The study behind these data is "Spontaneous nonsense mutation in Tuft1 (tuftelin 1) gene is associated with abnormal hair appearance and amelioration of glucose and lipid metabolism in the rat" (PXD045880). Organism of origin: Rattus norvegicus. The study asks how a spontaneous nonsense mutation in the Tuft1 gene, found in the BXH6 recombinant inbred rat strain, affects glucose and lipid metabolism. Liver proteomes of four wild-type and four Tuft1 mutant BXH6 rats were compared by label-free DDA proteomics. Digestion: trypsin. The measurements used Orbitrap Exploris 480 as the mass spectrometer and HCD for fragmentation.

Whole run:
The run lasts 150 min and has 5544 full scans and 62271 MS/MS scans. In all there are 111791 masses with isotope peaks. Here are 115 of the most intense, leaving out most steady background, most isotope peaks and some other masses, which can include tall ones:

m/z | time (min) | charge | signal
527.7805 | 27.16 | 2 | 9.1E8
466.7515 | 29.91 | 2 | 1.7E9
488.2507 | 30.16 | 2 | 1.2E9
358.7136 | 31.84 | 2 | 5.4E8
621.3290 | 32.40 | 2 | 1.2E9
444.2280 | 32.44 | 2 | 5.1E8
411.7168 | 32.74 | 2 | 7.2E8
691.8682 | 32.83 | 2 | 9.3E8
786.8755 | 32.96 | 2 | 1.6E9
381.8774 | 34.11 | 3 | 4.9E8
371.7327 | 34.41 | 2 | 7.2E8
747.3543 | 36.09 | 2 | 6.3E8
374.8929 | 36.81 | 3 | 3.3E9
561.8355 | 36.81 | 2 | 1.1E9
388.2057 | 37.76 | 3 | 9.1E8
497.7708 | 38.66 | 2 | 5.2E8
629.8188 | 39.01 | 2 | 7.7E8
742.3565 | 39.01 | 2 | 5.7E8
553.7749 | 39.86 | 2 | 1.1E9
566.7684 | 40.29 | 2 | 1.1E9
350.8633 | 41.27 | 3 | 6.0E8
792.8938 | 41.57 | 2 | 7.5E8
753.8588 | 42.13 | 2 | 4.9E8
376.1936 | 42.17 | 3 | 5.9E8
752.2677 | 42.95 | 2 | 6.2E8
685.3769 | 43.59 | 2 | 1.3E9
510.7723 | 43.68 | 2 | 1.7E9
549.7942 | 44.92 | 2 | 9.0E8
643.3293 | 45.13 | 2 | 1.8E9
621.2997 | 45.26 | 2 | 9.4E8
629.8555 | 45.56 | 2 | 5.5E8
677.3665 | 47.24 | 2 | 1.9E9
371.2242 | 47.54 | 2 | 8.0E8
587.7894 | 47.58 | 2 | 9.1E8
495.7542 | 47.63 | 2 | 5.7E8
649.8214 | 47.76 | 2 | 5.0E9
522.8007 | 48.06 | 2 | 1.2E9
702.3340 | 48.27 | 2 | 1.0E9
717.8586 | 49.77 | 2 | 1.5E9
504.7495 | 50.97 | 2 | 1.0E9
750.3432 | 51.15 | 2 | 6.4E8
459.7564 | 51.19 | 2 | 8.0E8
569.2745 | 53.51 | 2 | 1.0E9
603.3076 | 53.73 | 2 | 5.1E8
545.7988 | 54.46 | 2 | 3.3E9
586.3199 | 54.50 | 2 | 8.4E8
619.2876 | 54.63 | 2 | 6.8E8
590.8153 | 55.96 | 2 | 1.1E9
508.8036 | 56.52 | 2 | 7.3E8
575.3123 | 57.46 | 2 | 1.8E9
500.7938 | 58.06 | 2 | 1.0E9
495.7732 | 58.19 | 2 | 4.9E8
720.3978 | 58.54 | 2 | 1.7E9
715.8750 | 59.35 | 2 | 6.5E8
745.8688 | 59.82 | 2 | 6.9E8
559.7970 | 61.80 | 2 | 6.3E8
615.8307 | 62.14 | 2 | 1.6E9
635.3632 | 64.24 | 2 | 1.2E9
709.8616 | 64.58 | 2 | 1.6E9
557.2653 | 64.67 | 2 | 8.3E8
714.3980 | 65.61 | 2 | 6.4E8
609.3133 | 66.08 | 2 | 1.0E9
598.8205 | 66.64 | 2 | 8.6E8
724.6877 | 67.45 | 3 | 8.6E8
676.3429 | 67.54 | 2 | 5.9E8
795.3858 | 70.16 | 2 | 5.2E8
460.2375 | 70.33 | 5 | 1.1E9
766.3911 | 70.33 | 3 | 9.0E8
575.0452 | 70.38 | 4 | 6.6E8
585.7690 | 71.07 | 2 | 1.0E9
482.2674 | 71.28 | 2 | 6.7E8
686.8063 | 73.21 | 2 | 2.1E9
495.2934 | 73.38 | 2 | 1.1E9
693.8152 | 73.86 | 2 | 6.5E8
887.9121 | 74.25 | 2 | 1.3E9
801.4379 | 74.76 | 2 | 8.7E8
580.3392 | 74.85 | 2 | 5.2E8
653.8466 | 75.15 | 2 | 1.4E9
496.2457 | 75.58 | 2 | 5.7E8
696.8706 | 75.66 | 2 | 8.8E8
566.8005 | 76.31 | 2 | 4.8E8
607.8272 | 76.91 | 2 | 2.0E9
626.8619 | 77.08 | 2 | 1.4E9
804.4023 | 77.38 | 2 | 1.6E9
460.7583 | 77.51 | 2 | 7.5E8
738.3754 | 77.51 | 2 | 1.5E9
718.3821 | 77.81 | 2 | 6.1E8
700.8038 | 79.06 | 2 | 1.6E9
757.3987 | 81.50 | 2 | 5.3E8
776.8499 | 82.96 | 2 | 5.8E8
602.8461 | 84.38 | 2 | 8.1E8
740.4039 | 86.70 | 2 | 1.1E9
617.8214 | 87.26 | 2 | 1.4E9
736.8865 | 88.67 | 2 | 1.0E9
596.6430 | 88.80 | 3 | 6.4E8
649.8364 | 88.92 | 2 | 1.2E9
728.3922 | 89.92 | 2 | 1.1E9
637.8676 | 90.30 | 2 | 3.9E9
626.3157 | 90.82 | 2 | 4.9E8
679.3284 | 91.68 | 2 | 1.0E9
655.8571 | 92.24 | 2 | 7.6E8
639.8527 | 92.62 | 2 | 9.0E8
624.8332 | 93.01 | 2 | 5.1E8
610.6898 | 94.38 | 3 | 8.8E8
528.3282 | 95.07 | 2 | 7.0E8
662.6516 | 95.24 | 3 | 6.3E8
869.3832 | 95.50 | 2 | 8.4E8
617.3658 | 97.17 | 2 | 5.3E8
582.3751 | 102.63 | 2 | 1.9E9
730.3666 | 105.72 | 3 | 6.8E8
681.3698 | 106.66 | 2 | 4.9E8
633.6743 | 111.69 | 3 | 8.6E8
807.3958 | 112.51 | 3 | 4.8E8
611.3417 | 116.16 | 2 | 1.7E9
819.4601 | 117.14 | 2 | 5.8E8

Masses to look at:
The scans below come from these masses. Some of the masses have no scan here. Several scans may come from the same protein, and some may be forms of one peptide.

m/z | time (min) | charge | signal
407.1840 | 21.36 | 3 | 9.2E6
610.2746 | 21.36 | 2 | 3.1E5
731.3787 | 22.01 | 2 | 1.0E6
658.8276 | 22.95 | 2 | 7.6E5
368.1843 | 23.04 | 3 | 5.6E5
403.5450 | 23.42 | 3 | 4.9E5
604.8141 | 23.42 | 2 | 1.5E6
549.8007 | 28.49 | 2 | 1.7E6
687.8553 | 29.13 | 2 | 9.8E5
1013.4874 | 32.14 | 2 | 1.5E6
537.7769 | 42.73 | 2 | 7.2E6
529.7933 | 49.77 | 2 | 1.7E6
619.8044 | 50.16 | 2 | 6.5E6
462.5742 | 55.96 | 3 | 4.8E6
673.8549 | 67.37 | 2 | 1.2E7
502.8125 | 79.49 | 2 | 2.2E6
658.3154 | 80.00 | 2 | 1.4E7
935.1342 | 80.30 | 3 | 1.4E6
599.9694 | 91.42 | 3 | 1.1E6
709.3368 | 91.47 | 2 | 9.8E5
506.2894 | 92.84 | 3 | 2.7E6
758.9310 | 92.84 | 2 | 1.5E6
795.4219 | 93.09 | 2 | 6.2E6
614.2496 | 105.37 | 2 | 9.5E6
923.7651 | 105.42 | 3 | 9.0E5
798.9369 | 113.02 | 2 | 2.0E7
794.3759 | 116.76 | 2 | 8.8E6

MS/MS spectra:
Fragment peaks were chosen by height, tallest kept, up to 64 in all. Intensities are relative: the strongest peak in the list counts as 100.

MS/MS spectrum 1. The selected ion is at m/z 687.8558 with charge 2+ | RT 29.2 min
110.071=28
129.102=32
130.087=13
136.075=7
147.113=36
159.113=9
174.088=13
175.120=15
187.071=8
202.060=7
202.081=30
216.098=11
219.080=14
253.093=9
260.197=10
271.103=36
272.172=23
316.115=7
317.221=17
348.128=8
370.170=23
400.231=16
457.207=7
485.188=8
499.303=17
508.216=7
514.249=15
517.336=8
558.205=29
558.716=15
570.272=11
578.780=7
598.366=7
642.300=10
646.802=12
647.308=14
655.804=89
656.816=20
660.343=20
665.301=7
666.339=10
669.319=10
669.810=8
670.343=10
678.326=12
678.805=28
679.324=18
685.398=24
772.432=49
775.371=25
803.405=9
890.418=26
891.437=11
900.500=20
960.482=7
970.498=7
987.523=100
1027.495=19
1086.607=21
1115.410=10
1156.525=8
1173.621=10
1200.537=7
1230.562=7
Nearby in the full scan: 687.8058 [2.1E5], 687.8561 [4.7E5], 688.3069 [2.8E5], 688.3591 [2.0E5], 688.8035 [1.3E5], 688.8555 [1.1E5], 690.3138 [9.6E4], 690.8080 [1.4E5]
Fragment annotation:
987.523  y9
772.432  y7
271.103  b3-H2O
202.081  b2
685.398  y6
370.170  b4-H2O
272.172  y2
1086.607  y10
900.500  y8
499.303  y4
400.231  y3
175.120  y1
174.088  a2
1173.621  y11
970.498  y9-NH3
598.366  y5
457.207  b5-H2O
Top hit: NSSVSQSSVVQPR (0.99)
From: Crystallin beta-gamma domain containing 1 (Crybg1, D3ZD79)

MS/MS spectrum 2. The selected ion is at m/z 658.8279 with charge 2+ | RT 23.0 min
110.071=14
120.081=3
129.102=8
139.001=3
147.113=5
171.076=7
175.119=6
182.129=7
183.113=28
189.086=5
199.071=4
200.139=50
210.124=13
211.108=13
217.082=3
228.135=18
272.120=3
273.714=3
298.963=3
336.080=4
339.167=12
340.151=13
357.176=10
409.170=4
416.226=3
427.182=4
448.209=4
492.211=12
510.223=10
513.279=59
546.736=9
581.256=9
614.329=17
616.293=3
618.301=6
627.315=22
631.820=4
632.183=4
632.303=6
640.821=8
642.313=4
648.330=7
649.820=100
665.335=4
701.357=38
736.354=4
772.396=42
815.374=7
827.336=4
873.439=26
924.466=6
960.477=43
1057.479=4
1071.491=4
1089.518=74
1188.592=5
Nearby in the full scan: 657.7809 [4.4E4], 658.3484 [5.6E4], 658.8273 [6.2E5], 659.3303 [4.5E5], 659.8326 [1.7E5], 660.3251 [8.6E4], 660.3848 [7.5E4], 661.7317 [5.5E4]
Fragment annotation:
649.820  precursor-H2O^2
1089.518  y11
513.279  y5
200.139  a2
960.477  y10
772.396  y8
701.357  y7
873.439  y9
228.135  b2
614.329  y6
210.124  b2-H2O
211.108  b2-NH3
340.151  b3-NH3
339.167  b3-H2O
357.176  b3
171.076  int(ST-H2O)
175.119  y1
189.086  int(ST)
1188.592  y12
427.182  b4-NH3
199.071  int(ES-H2O)
416.226  y4
217.082  int(ES)
616.293  b6
Top hit: QVESTASTPGPSR (0.99)
From: Septin-9 (Septin9, Q9QZR6)

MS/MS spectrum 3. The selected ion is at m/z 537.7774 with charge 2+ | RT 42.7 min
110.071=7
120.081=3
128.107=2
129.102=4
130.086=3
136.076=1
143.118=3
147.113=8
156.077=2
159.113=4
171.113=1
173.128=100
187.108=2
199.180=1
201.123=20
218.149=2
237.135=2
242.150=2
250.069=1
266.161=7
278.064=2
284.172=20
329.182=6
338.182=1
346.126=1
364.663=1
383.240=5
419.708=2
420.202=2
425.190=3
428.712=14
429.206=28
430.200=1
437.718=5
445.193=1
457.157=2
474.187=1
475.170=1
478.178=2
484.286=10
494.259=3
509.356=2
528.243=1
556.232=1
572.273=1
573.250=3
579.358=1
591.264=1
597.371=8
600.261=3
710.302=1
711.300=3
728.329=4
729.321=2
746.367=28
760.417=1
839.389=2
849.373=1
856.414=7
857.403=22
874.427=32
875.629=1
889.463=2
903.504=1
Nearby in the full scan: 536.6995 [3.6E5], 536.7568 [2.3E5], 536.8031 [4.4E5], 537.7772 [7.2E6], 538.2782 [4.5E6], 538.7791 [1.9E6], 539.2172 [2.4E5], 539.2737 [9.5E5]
Fragment annotation:
173.128  a2
874.427  y7
429.206  y7-NH3^2
746.367  y6
857.403  y7-NH3
201.123  b2
284.172  y2
428.712  y7-H2O^2
484.286  y4
147.113  y1
597.371  y5
110.071  imm H
856.414  y7-H2O
266.161  y2-H2O
329.182  b3
383.240  y3
437.718  y7^2
129.102  y1-H2O
573.250  b5-H2O
130.086  y1-NH3
494.259  y8^2
278.064  int(QC[Methylthio])
242.150  int(IQ)
237.135  int(VH)
478.178  b4
338.182  int(TVH)
591.264  b5
250.069  int(QC[Methylthio]-CO)
579.358  y5-H2O
Top hit: SIQC[Methylthio]LTVHK (0.99)
From: WD repeat-containing protein 1 (Wdr1, Q5RKI0)

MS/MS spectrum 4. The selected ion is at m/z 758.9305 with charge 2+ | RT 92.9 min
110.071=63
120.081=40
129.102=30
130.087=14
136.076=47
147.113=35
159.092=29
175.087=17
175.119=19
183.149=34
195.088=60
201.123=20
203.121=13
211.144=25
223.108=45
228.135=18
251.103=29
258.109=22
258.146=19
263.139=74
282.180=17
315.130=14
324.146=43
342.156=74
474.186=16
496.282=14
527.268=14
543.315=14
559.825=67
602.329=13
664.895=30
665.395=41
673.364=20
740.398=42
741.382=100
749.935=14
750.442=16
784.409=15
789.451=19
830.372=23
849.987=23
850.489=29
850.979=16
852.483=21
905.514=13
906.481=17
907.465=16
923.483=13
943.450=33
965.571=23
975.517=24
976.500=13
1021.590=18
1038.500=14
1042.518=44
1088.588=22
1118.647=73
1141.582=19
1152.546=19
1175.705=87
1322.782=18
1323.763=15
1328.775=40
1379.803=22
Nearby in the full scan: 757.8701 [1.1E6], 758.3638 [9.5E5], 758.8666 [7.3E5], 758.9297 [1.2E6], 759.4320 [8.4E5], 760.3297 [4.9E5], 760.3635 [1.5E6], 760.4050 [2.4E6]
Fragment annotation:
1175.705  y11
342.156  b3
110.071  imm H
195.088  b2
136.076  imm Y
324.146  b3-H2O
120.081  imm F
147.113  y1
129.102  y1-H2O
965.571  y9
1379.803  y13
852.483  y8
258.146  int(IGS)
1322.782  y12
1021.590  b10
750.442  precursor-H2O^2 M+1
130.087  y1-NH3
496.282  y4
749.935  precursor-H2O^2
Top hit: HGFPLIGSLVYSVK (0.99)
From: NXPE family member 4 (Nxpe4, Q5XI89)
Likely co-fragmented peptide: C[Methylthio]PQVVISFYEER/2 at m/z 758.35, with y1 175.119, b4 474.186, y6 830.372, y7 943.450, y8 1042.518

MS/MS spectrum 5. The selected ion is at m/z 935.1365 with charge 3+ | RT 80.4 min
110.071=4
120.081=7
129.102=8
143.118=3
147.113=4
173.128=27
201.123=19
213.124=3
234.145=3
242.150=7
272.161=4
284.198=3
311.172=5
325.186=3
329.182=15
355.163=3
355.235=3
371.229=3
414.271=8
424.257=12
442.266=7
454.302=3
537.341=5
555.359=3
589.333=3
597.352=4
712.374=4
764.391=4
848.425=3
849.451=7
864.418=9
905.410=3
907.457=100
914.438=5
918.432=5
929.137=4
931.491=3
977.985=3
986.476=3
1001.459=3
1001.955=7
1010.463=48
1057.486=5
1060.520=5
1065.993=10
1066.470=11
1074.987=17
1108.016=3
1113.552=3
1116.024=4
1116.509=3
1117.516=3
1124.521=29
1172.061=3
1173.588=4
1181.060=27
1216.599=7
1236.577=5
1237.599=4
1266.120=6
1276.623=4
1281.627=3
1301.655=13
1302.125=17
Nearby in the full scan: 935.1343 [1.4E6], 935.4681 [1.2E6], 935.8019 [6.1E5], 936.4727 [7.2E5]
Fragment annotation:
1301.655  y11
129.102  y1-H2O
849.451  b7
1216.599  y21^2
1060.520  y9
929.137  precursor-H2O^3
1276.623  b11
147.113  y1
764.391  y13^2
110.071  imm H
589.333  y5
931.491  y8
234.145  y2
977.985  y17^2
Top hit: EEIVHQLPSNEPEQLEDNINQISK (0.90)
From: Adenylate kinase isoenzyme 6 (Ak6, Q5EB68)
Likely co-fragmented peptide: TVAGIIVEPIQSEGGDNHASDDFFRK/3 at m/z 934.79, with b2 201.123, b3 272.161, b4 329.182, b5 442.266, y4 597.352, y7 914.438, y10 1236.577

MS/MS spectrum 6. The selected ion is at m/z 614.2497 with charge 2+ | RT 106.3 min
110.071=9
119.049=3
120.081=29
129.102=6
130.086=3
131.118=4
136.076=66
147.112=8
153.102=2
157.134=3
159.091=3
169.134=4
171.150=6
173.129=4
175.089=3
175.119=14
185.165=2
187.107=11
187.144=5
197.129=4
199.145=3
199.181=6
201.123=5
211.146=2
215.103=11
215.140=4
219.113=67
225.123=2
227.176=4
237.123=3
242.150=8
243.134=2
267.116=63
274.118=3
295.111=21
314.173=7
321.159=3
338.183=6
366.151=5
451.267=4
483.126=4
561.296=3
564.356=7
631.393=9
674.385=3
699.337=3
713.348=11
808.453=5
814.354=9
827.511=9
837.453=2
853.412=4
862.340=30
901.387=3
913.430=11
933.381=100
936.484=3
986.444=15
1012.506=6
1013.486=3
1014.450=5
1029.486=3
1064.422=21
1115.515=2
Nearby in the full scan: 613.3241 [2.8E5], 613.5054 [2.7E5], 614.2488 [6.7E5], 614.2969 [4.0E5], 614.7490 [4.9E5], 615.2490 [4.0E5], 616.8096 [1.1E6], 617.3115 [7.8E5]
Fragment annotation:
933.381  y7
136.076  imm Y
267.116  a2
862.340  y6
1064.422  y8
295.111  b2
175.119  y1
713.348  y5
564.356  y4
338.183  y2
199.181  int(LL-CO)
366.151  b3
451.267  y3
227.176  int(LL)
483.126  int(AC[Methylthio]C[Methylthio]L)
321.159  y2-NH3
Top hit: YMAC[Methylthio]C[Methylthio]LLYR (0.99)
From: Tubulin alpha-1C chain (Tuba1c, Q6AYZ1) (or a close relative)

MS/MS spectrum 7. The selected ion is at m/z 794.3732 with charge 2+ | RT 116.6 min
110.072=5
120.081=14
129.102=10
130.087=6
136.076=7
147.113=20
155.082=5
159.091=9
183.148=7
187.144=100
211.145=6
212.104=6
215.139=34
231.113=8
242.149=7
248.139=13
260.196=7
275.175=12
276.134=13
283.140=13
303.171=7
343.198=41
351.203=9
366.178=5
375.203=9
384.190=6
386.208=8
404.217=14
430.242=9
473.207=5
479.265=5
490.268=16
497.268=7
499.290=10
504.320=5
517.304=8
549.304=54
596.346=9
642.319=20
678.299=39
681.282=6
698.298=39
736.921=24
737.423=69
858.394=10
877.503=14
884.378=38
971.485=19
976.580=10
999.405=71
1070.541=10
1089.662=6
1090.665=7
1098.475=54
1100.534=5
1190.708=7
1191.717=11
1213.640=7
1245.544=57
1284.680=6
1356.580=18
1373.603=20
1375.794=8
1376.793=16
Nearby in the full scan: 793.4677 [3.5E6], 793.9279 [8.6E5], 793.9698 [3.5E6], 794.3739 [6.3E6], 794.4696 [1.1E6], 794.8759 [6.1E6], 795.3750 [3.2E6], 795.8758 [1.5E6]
Fragment annotation:
187.144  a2
999.405  y8
1245.544  y10
1098.475  y9
549.304  y5
343.198  b3
698.298  y6
678.299  y11-H2O^2
884.378  y7
215.139  b2
1373.603  y11
147.113  y1
1356.580  y11-NH3
490.268  b4
120.081  imm F
248.139  int(QF-CO)
276.134  int(QF)
129.102  y1-H2O
375.203  int(QFV)
159.091  imm W
351.203  y3
242.149  int(IQ)
130.087  y1-NH3
Top hit: TIQFVDWC[Methylthio]PTGFK (0.99)
From: Tubulin alpha-1C chain (Tuba1c, Q6AYZ1) (or a close relative)

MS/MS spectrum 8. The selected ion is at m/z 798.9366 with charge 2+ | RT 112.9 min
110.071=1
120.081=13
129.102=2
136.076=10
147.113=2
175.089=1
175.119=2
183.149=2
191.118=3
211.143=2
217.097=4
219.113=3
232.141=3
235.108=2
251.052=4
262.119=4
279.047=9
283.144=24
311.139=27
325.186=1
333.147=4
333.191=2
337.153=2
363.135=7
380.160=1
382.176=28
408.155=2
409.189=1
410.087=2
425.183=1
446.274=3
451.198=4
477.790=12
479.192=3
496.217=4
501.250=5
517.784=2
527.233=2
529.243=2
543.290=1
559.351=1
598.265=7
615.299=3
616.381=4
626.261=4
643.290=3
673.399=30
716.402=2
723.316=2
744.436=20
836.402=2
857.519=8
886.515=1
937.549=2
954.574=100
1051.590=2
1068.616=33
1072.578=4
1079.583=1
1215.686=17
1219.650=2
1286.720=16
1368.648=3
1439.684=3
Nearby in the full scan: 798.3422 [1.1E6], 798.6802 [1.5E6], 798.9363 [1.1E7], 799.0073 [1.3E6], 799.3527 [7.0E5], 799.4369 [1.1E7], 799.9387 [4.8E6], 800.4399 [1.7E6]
Fragment annotation:
954.574  y10
1068.616  y11
673.399  y7
382.176  b3
311.139  b2
283.144  a2
744.436  y8
1215.686  y12
1286.720  y13
120.081  imm F
477.790  y10^2
136.076  imm Y
857.519  y9
501.250  a4
626.261  b5-NH3
616.381  y6
496.217  int(YAFN)
262.119  int(FN)
219.113  int(AF)
643.290  b5
446.274  y4
232.141  y2
191.118  int(AF-CO)
333.191  y3
235.108  int(YA)
183.149  int(PL-CO)
529.243  b4
836.402  b7-NH3
723.316  b6-NH3
211.143  int(PL)
1051.590  y11-NH3
937.549  y10-NH3
175.119  y1
559.351  y5
325.186  int(NPL)
Top hit: FYAFNPLAGGLLTGR (0.99)
From: Aldo-keto reductase family 7 member A3 (Akr7a3, P38918)

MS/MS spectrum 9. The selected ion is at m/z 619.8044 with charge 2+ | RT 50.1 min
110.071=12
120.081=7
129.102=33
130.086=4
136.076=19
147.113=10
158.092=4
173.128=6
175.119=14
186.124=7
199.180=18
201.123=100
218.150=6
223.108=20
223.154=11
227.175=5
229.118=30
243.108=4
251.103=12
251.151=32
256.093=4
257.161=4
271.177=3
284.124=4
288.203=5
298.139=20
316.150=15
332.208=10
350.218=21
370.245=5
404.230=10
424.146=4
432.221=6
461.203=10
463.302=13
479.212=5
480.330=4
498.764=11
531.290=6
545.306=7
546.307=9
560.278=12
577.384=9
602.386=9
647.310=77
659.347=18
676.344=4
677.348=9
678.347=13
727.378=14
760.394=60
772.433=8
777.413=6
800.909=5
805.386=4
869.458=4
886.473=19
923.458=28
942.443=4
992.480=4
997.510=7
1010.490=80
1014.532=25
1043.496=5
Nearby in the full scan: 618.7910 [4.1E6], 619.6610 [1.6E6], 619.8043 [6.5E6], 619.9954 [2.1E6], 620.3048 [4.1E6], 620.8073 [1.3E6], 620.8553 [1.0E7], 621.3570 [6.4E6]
Fragment annotation:
201.123  a2
1010.490  y8
647.310  y5
760.394  y6
229.118  b2
923.458  y7
223.108  int(SY-CO)
298.139  b3-H2O
136.076  imm Y
316.150  b3
175.119  y1
251.103  int(SY)
560.278  y4
461.203  b4-H2O
432.221  y3
479.212  b4
158.092  y1-NH3
992.480  y8-H2O
Top hit: DISYLSQQER (0.99)
From: NXPE family member 4 (Nxpe4, Q5XI89)

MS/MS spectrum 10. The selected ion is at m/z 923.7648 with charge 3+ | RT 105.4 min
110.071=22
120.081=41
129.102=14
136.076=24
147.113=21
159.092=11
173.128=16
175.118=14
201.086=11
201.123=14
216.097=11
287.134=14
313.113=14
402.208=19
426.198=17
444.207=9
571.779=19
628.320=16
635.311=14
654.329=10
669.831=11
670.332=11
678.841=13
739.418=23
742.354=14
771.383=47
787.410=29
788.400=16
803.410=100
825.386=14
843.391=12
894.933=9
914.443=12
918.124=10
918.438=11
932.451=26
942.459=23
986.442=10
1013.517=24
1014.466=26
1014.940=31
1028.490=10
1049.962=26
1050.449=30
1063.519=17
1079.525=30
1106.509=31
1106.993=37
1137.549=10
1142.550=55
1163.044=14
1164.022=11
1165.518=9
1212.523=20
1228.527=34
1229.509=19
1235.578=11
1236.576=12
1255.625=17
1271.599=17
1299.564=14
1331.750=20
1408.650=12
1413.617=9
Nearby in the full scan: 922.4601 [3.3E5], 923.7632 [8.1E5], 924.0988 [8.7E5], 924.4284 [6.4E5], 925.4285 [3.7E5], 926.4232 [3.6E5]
Fragment annotation:
803.410  y7
1142.550  b10
771.383  b14^2
120.081  imm F
1228.527  y10
1079.525  y9
932.451  y8
1014.466  y18^2
136.076  imm Y
1013.517  b9
942.459  b8
110.071  imm H
147.113  y1
402.208  y7^2
571.779  b10^2
1255.625  b11
628.320  b11^2
173.128  int(TV-CO)
287.134  int(TNA)
201.123  int(TV)
742.354  b6
825.386  b7-H2O
1299.564  y11
129.102  y1-H2O
635.311  y5
678.841  b12^2
914.443  y8-H2O
843.391  b7
670.332  b12-NH3^2
216.097  int(TN)
201.086  int(AE)
669.831  b12-H2O^2
1413.617  y12
Top hit: AYHEQLTVAEITNAC[Methylthio]FEPANQM[Oxidation]VK (0.99)
From: Tubulin alpha-1C chain (Tuba1c, Q6AYZ1)

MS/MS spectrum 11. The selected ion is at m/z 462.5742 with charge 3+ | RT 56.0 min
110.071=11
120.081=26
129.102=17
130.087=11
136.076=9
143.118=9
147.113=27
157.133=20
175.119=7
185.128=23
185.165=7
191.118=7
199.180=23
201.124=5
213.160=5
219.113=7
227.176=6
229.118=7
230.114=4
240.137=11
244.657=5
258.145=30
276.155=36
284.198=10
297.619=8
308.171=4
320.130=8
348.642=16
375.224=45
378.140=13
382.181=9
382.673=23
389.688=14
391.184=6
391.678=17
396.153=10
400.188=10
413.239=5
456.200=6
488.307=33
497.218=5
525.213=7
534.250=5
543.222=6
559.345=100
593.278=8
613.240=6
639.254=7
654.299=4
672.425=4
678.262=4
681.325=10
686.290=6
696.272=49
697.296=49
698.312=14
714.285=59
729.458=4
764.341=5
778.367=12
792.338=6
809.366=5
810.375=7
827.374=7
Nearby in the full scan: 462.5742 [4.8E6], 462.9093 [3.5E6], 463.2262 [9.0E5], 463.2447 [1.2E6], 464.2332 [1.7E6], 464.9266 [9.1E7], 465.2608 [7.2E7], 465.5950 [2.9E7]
Fragment annotation:
559.345  y5
714.285  b6
696.272  b6-H2O
375.224  y3
276.155  y2
488.307  y4
258.145  y2-H2O
147.113  y1
120.081  imm F
185.128  int(IA)
157.133  int(IA-CO)
129.102  y1-H2O
348.642  b6-H2O^2
378.140  b3-H2O
110.071  imm H
130.087  y1-NH3
284.198  int(ALV)
396.153  b3
320.130  b5-H2O^2
525.213  b4-H2O
827.374  b7
185.165  int(LV-CO)
229.118  int(VE)
639.254  b5-H2O
543.222  b4
456.200  int(HFNG)
686.290  a6
413.239  int(ALVE)
244.657  y4^2
809.366  b7-H2O
213.160  int(LV)
201.124  int(VE-CO)
729.458  y7
672.425  y6
Top hit: EEHFNGIALVEK (0.99)
From: Aldo-keto reductase family 7 member A3 (Akr7a3, P38918)

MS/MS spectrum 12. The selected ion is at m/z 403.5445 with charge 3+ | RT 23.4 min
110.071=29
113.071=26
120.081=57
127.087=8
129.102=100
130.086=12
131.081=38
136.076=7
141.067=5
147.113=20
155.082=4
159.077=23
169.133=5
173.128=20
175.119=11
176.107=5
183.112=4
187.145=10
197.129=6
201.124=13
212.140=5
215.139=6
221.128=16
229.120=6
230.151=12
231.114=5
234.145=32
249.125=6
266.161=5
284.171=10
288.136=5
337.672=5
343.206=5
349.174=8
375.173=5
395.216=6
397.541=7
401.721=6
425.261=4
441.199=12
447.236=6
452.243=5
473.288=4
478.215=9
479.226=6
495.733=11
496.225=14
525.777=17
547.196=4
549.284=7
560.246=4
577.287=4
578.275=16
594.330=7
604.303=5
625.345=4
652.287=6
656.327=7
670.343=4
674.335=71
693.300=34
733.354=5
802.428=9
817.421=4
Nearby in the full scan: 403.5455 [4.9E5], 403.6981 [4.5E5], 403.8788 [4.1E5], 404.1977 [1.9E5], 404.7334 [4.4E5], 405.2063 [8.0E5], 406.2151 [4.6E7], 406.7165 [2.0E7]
Fragment annotation:
129.102  y1-H2O
674.335  y6
120.081  imm F
131.081  a2
234.145  y2
159.077  b2
147.113  y1
525.777  y9^2
221.128  int(TF-CO)
201.124  int(VE-CO)
130.086  y1-NH3
230.151  int(TK)
441.199  int(PVED)
478.215  y4
802.428  y7
349.174  y3
397.541  precursor-H2O^3
656.327  y6-H2O
229.120  int(VE)
249.125  int(TF)
197.129  int(PV)
401.721  y7^2
452.243  y8^2
141.067  b2-H2O
337.672  y6^2
231.114  int(TF-H2O)
212.140  int(TK-H2O)
169.133  int(PV-CO)
288.136  b3-H2O
577.287  y5
Top hit: GTFTKPVEDSK (0.99)
From: NADH:ubiquinone oxidoreductase subunit V3 (Ndufv3, G3V644)

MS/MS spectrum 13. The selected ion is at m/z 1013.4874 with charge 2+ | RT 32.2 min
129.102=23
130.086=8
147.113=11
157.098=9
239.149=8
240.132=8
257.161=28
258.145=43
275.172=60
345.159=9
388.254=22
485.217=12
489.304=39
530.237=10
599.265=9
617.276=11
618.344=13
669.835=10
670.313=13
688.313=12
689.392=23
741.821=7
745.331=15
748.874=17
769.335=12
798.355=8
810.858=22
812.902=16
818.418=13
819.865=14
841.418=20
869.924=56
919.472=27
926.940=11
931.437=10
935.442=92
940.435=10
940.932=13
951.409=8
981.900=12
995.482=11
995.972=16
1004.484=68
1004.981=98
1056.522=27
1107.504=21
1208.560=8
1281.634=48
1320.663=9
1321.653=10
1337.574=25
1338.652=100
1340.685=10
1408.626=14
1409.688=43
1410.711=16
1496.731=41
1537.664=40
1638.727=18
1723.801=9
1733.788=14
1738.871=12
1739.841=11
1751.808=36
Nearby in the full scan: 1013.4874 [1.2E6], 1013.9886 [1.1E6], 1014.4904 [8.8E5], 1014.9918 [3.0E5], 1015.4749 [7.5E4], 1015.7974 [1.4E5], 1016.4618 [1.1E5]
Fragment annotation:
1338.652  y12
1004.981  precursor-NH3^2
935.442  y18^2
1004.484  precursor-H2O^2
275.172  y2
869.924  y17^2
1281.634  y11
258.145  y2-NH3
1409.688  y13
1496.731  y14
1537.664  b16
489.304  y4
1751.808  b18
257.161  y2-H2O
1056.522  y9
919.472  y8
1337.574  b14
129.102  a2
689.392  y6
388.254  y3
810.858  b17-H2O^2
1107.504  b12
841.418  y16^2
1638.727  b17
748.874  y14^2
812.902  y15^2
745.331  b9
1733.788  b18-H2O
1408.626  b15
819.865  b17^2
818.418  y7
940.932  b19^2 M+1
618.344  y5
688.313  b8
769.335  b16^2
617.276  b7
926.940  y18-NH3^2
147.113  y1
669.835  y12^2
940.435  b19^2
1321.653  y12-NH3
530.237  b6
931.437  b19-H2O^2
157.098  b2
1320.663  y12-H2O
599.265  b7-H2O
1723.801  a18
345.159  b4
1208.560  b13
130.086  y1-NH3
Top hit: GVMGGQSAGPQHTEAETIQK (0.99)
From: General vesicular transport factor p115 (Uso1, P41542)

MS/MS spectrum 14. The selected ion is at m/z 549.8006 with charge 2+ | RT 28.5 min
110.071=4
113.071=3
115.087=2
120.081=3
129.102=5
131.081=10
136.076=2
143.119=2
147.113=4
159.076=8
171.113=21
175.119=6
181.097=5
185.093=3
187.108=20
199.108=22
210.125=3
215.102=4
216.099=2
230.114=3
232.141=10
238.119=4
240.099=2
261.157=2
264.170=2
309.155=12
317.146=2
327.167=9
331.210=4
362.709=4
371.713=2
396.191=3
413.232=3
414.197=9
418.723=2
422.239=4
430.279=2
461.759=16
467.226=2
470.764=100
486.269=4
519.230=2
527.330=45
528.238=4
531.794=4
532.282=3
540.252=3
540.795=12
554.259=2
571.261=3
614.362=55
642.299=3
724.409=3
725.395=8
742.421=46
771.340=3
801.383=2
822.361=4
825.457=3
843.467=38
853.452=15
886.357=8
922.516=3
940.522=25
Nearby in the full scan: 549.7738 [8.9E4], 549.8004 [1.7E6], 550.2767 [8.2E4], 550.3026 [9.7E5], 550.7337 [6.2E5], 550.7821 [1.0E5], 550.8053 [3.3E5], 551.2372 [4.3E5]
Fragment annotation:
470.764  y9^2
614.362  y6
742.421  y7
527.330  y5
843.467  y8
940.522  y9
199.108  int(TP)
171.113  int(TP-CO)
461.759  y9-H2O^2
309.155  int(PTQ-H2O)
540.795  precursor-H2O^2
131.081  a2
232.141  y2
327.167  int(PTQ)
414.197  int(PTQS)
725.395  y7-NH3
159.076  b2
175.119  y1
181.097  int(TP-H2O)
422.239  y8^2
238.119  b3-H2O
362.709  y7-H2O^2
331.210  y3
230.114  int(TQ)
825.457  y8-H2O
724.409  y7-H2O
413.232  y8-H2O^2
922.516  y9-H2O
185.093  int(SP)
554.259  b6-H2O
317.146  int(TQS)
430.279  y4
467.226  b5-H2O
216.099  int(QS)
264.170  y5^2
371.713  y7^2
Top hit: GTPTQSPVVGR (0.99)
From: Arf-GAP domain and FG repeat-containing protein 1 (Agfg1, Q4KLH5)

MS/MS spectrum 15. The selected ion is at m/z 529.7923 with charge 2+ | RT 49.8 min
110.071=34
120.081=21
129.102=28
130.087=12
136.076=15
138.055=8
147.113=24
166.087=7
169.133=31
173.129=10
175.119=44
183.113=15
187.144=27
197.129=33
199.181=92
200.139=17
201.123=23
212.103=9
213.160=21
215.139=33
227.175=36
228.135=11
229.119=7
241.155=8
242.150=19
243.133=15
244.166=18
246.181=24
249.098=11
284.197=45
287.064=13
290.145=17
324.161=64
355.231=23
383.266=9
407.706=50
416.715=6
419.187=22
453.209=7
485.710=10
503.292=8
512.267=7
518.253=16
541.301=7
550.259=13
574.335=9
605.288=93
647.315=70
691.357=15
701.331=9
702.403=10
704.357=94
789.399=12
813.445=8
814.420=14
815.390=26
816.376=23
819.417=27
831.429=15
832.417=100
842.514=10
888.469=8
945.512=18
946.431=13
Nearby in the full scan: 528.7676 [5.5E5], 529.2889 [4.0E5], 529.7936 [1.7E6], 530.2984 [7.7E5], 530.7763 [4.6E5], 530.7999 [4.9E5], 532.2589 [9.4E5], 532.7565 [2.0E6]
Fragment annotation:
832.417  y7
704.357  y6
605.288  y5
199.181  a2
407.706  y7-H2O^2
175.119  y1
227.175  b2
815.390  y7-NH3
201.123  int(VE-CO)
355.231  b3
419.187  y3
242.150  int(LQ)
290.145  y2
200.139  int(QV-CO)
518.253  y4
228.135  int(QV)
229.119  int(VE)
416.715  y7^2
Top hit: LLQVSVEDR (0.90)
From: Utrophin (Utrn, G3V7L1)

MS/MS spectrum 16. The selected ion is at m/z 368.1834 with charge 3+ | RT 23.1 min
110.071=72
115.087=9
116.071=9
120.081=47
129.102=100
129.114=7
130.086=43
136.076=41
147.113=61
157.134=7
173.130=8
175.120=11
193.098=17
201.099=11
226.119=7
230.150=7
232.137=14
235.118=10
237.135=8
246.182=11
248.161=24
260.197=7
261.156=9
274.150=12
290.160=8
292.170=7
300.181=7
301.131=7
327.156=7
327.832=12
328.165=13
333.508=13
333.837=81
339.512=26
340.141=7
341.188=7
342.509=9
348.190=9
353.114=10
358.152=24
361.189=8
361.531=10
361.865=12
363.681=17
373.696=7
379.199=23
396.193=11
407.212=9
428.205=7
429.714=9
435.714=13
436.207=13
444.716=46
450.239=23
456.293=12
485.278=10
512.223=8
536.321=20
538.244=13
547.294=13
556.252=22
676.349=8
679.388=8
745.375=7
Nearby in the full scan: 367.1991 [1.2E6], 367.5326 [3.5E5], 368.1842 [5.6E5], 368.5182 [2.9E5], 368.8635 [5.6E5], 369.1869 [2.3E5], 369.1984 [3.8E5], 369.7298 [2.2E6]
Fragment annotation:
129.102  y1-H2O
110.071  imm H
147.113  y1
130.086  y1-NH3
136.076  imm Y
358.152  b3
248.161  y2
450.239  y4
379.199  y3
556.252  b5
193.098  a2
547.294  y5
538.244  b5-H2O
274.150  y5^2
116.071  y2-NH3^2
361.189  y3-H2O
230.150  y2-H2O
340.141  b3-H2O
327.156  b6^2
Top hit: GYHPTPAMTK (0.99)
From: Epidermal growth factor receptor kinase substrate 8-like protein 2 (Eps8l2_predicted, A6HXU8)

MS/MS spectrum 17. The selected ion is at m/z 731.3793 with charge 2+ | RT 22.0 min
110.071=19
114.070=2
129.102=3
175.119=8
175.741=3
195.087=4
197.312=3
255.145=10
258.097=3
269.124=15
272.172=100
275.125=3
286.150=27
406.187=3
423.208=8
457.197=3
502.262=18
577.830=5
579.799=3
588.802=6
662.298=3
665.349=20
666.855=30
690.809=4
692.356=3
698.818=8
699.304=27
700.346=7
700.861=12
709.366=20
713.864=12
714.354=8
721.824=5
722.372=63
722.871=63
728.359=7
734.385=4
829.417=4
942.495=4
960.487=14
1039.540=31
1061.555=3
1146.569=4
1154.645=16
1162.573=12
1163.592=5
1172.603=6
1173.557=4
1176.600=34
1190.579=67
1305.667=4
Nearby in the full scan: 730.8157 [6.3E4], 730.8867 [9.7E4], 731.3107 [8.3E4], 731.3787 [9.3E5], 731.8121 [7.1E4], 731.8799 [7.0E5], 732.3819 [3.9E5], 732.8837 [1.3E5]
Fragment annotation:
272.172  y2
1190.579  b10
722.871  precursor-NH3^2
722.372  precursor-H2O^2
1176.600  y10
1039.540  y9
666.855  y11^2
286.150  b2
110.071  imm H
502.262  y4
269.124  b2-NH3
960.487  b8
255.145  y2-NH3
423.208  b3
175.119  y1
728.359  y6
588.802  y10^2
734.385  b6
1173.557  b10-NH3
942.495  y8
406.187  b3-NH3
579.799  y10-H2O^2
Top hit: ERHPLTPETEPR (0.99)
From: Steryl-sulfatase (Sts, P15589)

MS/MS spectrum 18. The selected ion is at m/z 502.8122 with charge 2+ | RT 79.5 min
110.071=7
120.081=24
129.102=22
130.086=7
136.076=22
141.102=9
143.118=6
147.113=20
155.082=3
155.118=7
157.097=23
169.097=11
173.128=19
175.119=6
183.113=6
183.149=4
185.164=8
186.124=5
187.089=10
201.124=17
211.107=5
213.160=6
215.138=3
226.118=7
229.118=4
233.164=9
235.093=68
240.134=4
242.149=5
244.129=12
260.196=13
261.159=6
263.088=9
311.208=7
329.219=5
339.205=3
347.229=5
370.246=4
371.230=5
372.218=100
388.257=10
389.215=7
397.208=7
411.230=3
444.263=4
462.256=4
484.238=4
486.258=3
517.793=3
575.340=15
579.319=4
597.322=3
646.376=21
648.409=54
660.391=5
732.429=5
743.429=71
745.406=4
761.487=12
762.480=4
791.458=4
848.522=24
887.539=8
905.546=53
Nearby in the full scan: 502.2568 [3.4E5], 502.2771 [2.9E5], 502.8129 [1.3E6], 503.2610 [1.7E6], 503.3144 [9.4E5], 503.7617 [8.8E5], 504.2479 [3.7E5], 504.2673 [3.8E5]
Fragment annotation:
648.409  y5
905.546  y8
848.522  y7
120.081  imm F
157.097  b2
129.102  a2
147.113  y1
260.196  y2
244.129  b3
761.487  y6
388.257  y3
887.539  y8-H2O
389.215  int(FLQ)
226.118  b3-H2O
130.086  y1-NH3
371.230  y3-NH3
370.246  y3-H2O
339.205  b4-H2O
Top hit: VGSIFLQLK (0.99)
From: COMM domain containing 7 (Commd7, A0ABK0LV51)

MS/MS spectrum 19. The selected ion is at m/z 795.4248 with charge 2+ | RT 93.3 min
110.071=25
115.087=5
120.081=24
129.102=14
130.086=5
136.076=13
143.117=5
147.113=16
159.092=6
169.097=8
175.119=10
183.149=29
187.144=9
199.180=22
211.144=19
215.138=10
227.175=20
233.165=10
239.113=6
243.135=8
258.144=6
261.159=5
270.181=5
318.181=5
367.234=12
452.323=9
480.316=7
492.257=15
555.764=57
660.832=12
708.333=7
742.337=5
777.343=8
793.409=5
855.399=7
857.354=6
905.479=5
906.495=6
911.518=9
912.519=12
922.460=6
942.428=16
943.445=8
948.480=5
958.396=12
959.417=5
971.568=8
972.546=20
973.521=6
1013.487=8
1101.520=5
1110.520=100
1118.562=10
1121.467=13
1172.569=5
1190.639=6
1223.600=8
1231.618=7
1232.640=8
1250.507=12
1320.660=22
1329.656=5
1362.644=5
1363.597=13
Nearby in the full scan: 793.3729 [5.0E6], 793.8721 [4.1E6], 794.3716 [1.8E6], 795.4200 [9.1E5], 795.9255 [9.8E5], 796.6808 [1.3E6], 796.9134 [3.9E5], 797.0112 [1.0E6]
Fragment annotation:
1110.520  y10
555.764  y10^2
183.149  int(LP-CO)
120.081  imm F
1320.660  y12
211.144  int(LP)
942.428  y8
492.257  y4
129.102  a2
136.076  imm Y
367.234  b4
660.832  y12^2
175.119  y1
452.323  a5
1223.600  y11
169.097  int(PA)
480.316  b5
708.333  y6
855.399  y7
270.181  b3
Top hit: VGLPLPASFSEPGYR (0.99)
From: Epidermal growth factor receptor kinase substrate 8-like protein 2 (Eps8l2_predicted, A6HXU8)

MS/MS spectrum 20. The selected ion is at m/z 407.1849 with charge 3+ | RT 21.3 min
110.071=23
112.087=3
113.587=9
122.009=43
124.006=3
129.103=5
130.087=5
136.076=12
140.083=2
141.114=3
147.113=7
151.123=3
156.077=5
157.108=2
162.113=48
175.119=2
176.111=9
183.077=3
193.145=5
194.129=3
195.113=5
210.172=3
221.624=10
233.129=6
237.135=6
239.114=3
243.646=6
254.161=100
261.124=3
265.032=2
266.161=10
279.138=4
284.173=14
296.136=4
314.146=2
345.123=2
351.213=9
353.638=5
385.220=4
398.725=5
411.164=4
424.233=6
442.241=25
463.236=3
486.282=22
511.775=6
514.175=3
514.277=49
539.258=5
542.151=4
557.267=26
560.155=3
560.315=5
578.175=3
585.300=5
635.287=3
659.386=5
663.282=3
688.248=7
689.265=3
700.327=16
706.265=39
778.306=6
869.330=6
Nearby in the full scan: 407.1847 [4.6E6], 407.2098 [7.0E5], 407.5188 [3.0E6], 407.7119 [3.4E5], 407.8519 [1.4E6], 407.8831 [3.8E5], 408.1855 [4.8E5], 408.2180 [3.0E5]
Fragment annotation:
254.161  b2
514.277  b4
706.265  y6
557.267  y5
442.241  y4
110.071  imm H
486.282  a4
284.173  y2
136.076  imm Y
221.624  y4^2
266.161  y2-H2O
176.111  b3^2
351.213  b3
147.113  y1
688.248  y6-H2O
233.129  int(PY-CO)
237.135  b2-NH3
869.330  y7
424.233  y4-H2O
778.306  b6
129.103  y1-H2O
195.113  int(PP)
130.087  y1-NH3
539.258  y5-H2O
353.638  y6^2
296.136  int(GTH)
385.220  y3
279.138  y5^2
411.164  int(DGTH)
239.114  int(TH)
663.282  b5
112.087  imm R-NH3
261.124  int(PY)
345.123  y6-NH3^2
265.032  int(C[Methylthio]D)
Top hit: RPPYC[Methylthio]DGTHK (0.99)
From: RCG33529, isoform CRA_c (rCG_33529, A6HIL3)

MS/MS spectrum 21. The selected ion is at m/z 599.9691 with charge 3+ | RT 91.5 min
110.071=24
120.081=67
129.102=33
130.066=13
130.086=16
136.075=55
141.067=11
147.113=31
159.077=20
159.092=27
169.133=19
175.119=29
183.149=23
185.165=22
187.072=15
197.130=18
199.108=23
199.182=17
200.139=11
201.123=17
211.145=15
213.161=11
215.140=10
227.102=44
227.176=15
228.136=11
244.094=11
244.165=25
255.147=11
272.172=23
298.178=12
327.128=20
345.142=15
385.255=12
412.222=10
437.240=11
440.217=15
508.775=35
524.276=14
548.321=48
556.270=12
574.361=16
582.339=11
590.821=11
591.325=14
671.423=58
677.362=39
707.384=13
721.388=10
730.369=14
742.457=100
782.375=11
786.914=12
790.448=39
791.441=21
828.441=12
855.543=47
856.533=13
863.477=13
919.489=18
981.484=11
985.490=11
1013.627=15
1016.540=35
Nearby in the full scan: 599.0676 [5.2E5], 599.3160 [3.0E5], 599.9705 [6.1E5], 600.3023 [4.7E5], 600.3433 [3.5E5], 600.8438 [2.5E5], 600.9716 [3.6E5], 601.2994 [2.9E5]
Fragment annotation:
136.075  imm Y
548.321  y4
790.448  y6
677.362  y5
1016.540  y8
508.775  y8^2
175.119  y1
272.172  y2
919.489  y7
524.276  int(PEPLS)
298.178  int(PLS)
385.255  y3
437.240  int(PEPL)
255.147  y2-NH3
Top hit: EEPEPLSPELEYIPR (0.99)
From: PNKD metallo-beta-lactamase domain containing (Pnkd, D3ZXB0)

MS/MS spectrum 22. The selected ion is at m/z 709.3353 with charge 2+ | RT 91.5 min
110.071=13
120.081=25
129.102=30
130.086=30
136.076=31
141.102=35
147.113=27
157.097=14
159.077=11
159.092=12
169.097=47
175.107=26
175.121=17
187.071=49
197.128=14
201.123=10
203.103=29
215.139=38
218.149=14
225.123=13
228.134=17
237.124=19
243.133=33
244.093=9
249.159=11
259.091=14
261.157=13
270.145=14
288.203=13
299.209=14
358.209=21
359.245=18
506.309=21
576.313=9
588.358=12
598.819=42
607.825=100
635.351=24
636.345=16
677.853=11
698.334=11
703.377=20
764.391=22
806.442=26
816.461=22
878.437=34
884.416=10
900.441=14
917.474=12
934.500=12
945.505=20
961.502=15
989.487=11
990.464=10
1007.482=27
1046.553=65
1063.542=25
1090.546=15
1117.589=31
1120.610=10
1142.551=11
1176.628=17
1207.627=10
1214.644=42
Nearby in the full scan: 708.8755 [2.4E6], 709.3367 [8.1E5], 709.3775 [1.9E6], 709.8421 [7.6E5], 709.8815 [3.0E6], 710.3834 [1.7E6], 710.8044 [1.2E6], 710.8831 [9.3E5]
Fragment annotation:
878.437  y7
1007.482  y8
120.081  imm F
635.351  y5
764.391  y6
506.309  y4
359.245  y3
175.121  y1
197.128  a2
288.203  y2
225.123  b2
990.464  y8-NH3
Top hit: [Gln->pyro-Glu]-QLGEENEEFALR (0.99)
From: Lipid droplet-regulating VLDL assembly factor AUP1 (Aup1, A1L134)
Likely co-fragmented peptide: EIIEQGIDLFNK/2 at m/z 709.88, with y1 147.113, b2 243.133, y2 261.157, y7 806.442, y8 934.500, y9 1063.542, y10 1176.628

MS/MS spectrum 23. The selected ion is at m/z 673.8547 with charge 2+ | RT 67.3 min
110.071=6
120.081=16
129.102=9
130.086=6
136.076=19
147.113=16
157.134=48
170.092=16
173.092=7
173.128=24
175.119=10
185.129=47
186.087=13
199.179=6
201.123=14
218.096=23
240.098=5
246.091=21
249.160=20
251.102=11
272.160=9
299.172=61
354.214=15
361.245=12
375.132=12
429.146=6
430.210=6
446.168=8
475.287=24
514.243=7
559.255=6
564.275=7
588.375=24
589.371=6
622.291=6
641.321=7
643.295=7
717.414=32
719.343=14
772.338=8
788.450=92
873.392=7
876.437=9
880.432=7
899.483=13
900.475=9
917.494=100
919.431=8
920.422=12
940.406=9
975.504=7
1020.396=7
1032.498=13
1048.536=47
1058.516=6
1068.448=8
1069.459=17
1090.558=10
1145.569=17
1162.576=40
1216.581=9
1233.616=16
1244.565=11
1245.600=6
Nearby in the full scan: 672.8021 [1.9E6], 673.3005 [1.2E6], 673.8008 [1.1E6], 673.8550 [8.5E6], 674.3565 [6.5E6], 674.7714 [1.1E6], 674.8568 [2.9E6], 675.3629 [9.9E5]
Fragment annotation:
917.494  y8
788.450  y7
299.172  b3
157.134  a2
185.129  b2
1048.536  y9
1162.576  y10
717.414  y6
475.287  y4
588.375  y5
218.096  int(NM-CO)
246.091  int(NM)
147.113  y1
1233.616  y11
186.087  int(AN)
899.483  y8-H2O
375.132  int(NME)
361.245  y3
1216.581  y11-NH3
900.475  y8-NH3
129.102  y1-H2O
446.168  int(ANME)
559.255  b5
430.210  b4
130.086  y1-NH3
Top hit: LANMEAEINTLK (0.99)
From: Mannose-binding protein A (Mbl1, P19999)

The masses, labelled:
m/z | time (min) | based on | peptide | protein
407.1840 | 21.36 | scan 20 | RPPYC[Methylthio]DGTHK | RCG33529, isoform CRA_c (A6HIL3)
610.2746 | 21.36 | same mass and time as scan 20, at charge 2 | RPPYC[Methylthio]DGTHK | RCG33529, isoform CRA_c (A6HIL3)
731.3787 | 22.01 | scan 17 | ERHPLTPETEPR | Sts
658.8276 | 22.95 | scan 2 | QVESTASTPGPSR | Septin9
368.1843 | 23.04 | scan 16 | GYHPTPAMTK | Epidermal growth factor receptor kinase substrate 8-like protein 2 (A6HXU8)
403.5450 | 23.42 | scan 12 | GTFTKPVEDSK | Ndufv3
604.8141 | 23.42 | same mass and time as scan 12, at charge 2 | GTFTKPVEDSK | Ndufv3
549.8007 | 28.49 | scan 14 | GTPTQSPVVGR | Agfg1
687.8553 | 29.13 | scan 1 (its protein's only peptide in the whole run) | NSSVSQSSVVQPR | Crybg1 (rests on one peptide)
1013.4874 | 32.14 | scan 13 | GVMGGQSAGPQHTEAETIQK | Uso1
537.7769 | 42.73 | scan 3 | SIQC[Methylthio]LTVHK | Wdr1
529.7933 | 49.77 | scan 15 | LLQVSVEDR | Utrn
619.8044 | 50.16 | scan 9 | DISYLSQQER | Nxpe4
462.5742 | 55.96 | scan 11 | EEHFNGIALVEK | Akr7a3
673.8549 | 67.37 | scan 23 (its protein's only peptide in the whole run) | LANMEAEINTLK | Mbl1 (rests on one peptide)
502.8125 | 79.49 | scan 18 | VGSIFLQLK | Commd7
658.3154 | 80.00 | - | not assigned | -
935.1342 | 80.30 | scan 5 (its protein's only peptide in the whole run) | EEIVHQLPSNEPEQLEDNINQISK | Ak6 (rests on one peptide)
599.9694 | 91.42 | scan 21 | EEPEPLSPELEYIPR | Pnkd
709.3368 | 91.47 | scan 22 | [Gln->pyro-Glu]-QLGEENEEFALR | Aup1
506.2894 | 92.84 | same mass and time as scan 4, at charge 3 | HGFPLIGSLVYSVK | Nxpe4
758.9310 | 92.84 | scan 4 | HGFPLIGSLVYSVK | Nxpe4
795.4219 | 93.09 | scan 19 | VGLPLPASFSEPGYR | Epidermal growth factor receptor kinase substrate 8-like protein 2 (A6HXU8)
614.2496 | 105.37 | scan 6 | YMAC[Methylthio]C[Methylthio]LLYR | Tuba1c (or a close relative)
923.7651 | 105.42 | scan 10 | AYHEQLTVAEITNAC[Methylthio]FEPANQM[Oxidation]VK | Tuba1c
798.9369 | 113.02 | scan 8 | FYAFNPLAGGLLTGR | Akr7a3
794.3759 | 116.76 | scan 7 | TIQFVDWC[Methylthio]PTGFK | Tuba1c (or a close relative)

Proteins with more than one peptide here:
- Scans 4 and 9: 2 peptides of NXPE family member 4 (Nxpe4, Q5XI89). These scans cover residues 262-271 and 396-409 of its 542 residues.
- Scans 6, 7 and 10: 3 peptides of Tubulin alpha-1C chain (Tuba1c, Q6AYZ1). These scans cover residues 281-304, 312-320 and 340-352 of its 449 residues. 2 of the peptides could also come from a close relative.
- Scans 8 and 11: 2 peptides of Aldo-keto reductase family 7 member A3 (Akr7a3, P38918). These scans cover residues 190-204 and 235-246 of its 327 residues.
- Scans 16 and 19: 2 peptides of Epidermal growth factor receptor kinase substrate 8-like protein 2 (Eps8l2_predicted, A6HXU8). These scans cover residues 224-238 and 503-512 of its 743 residues.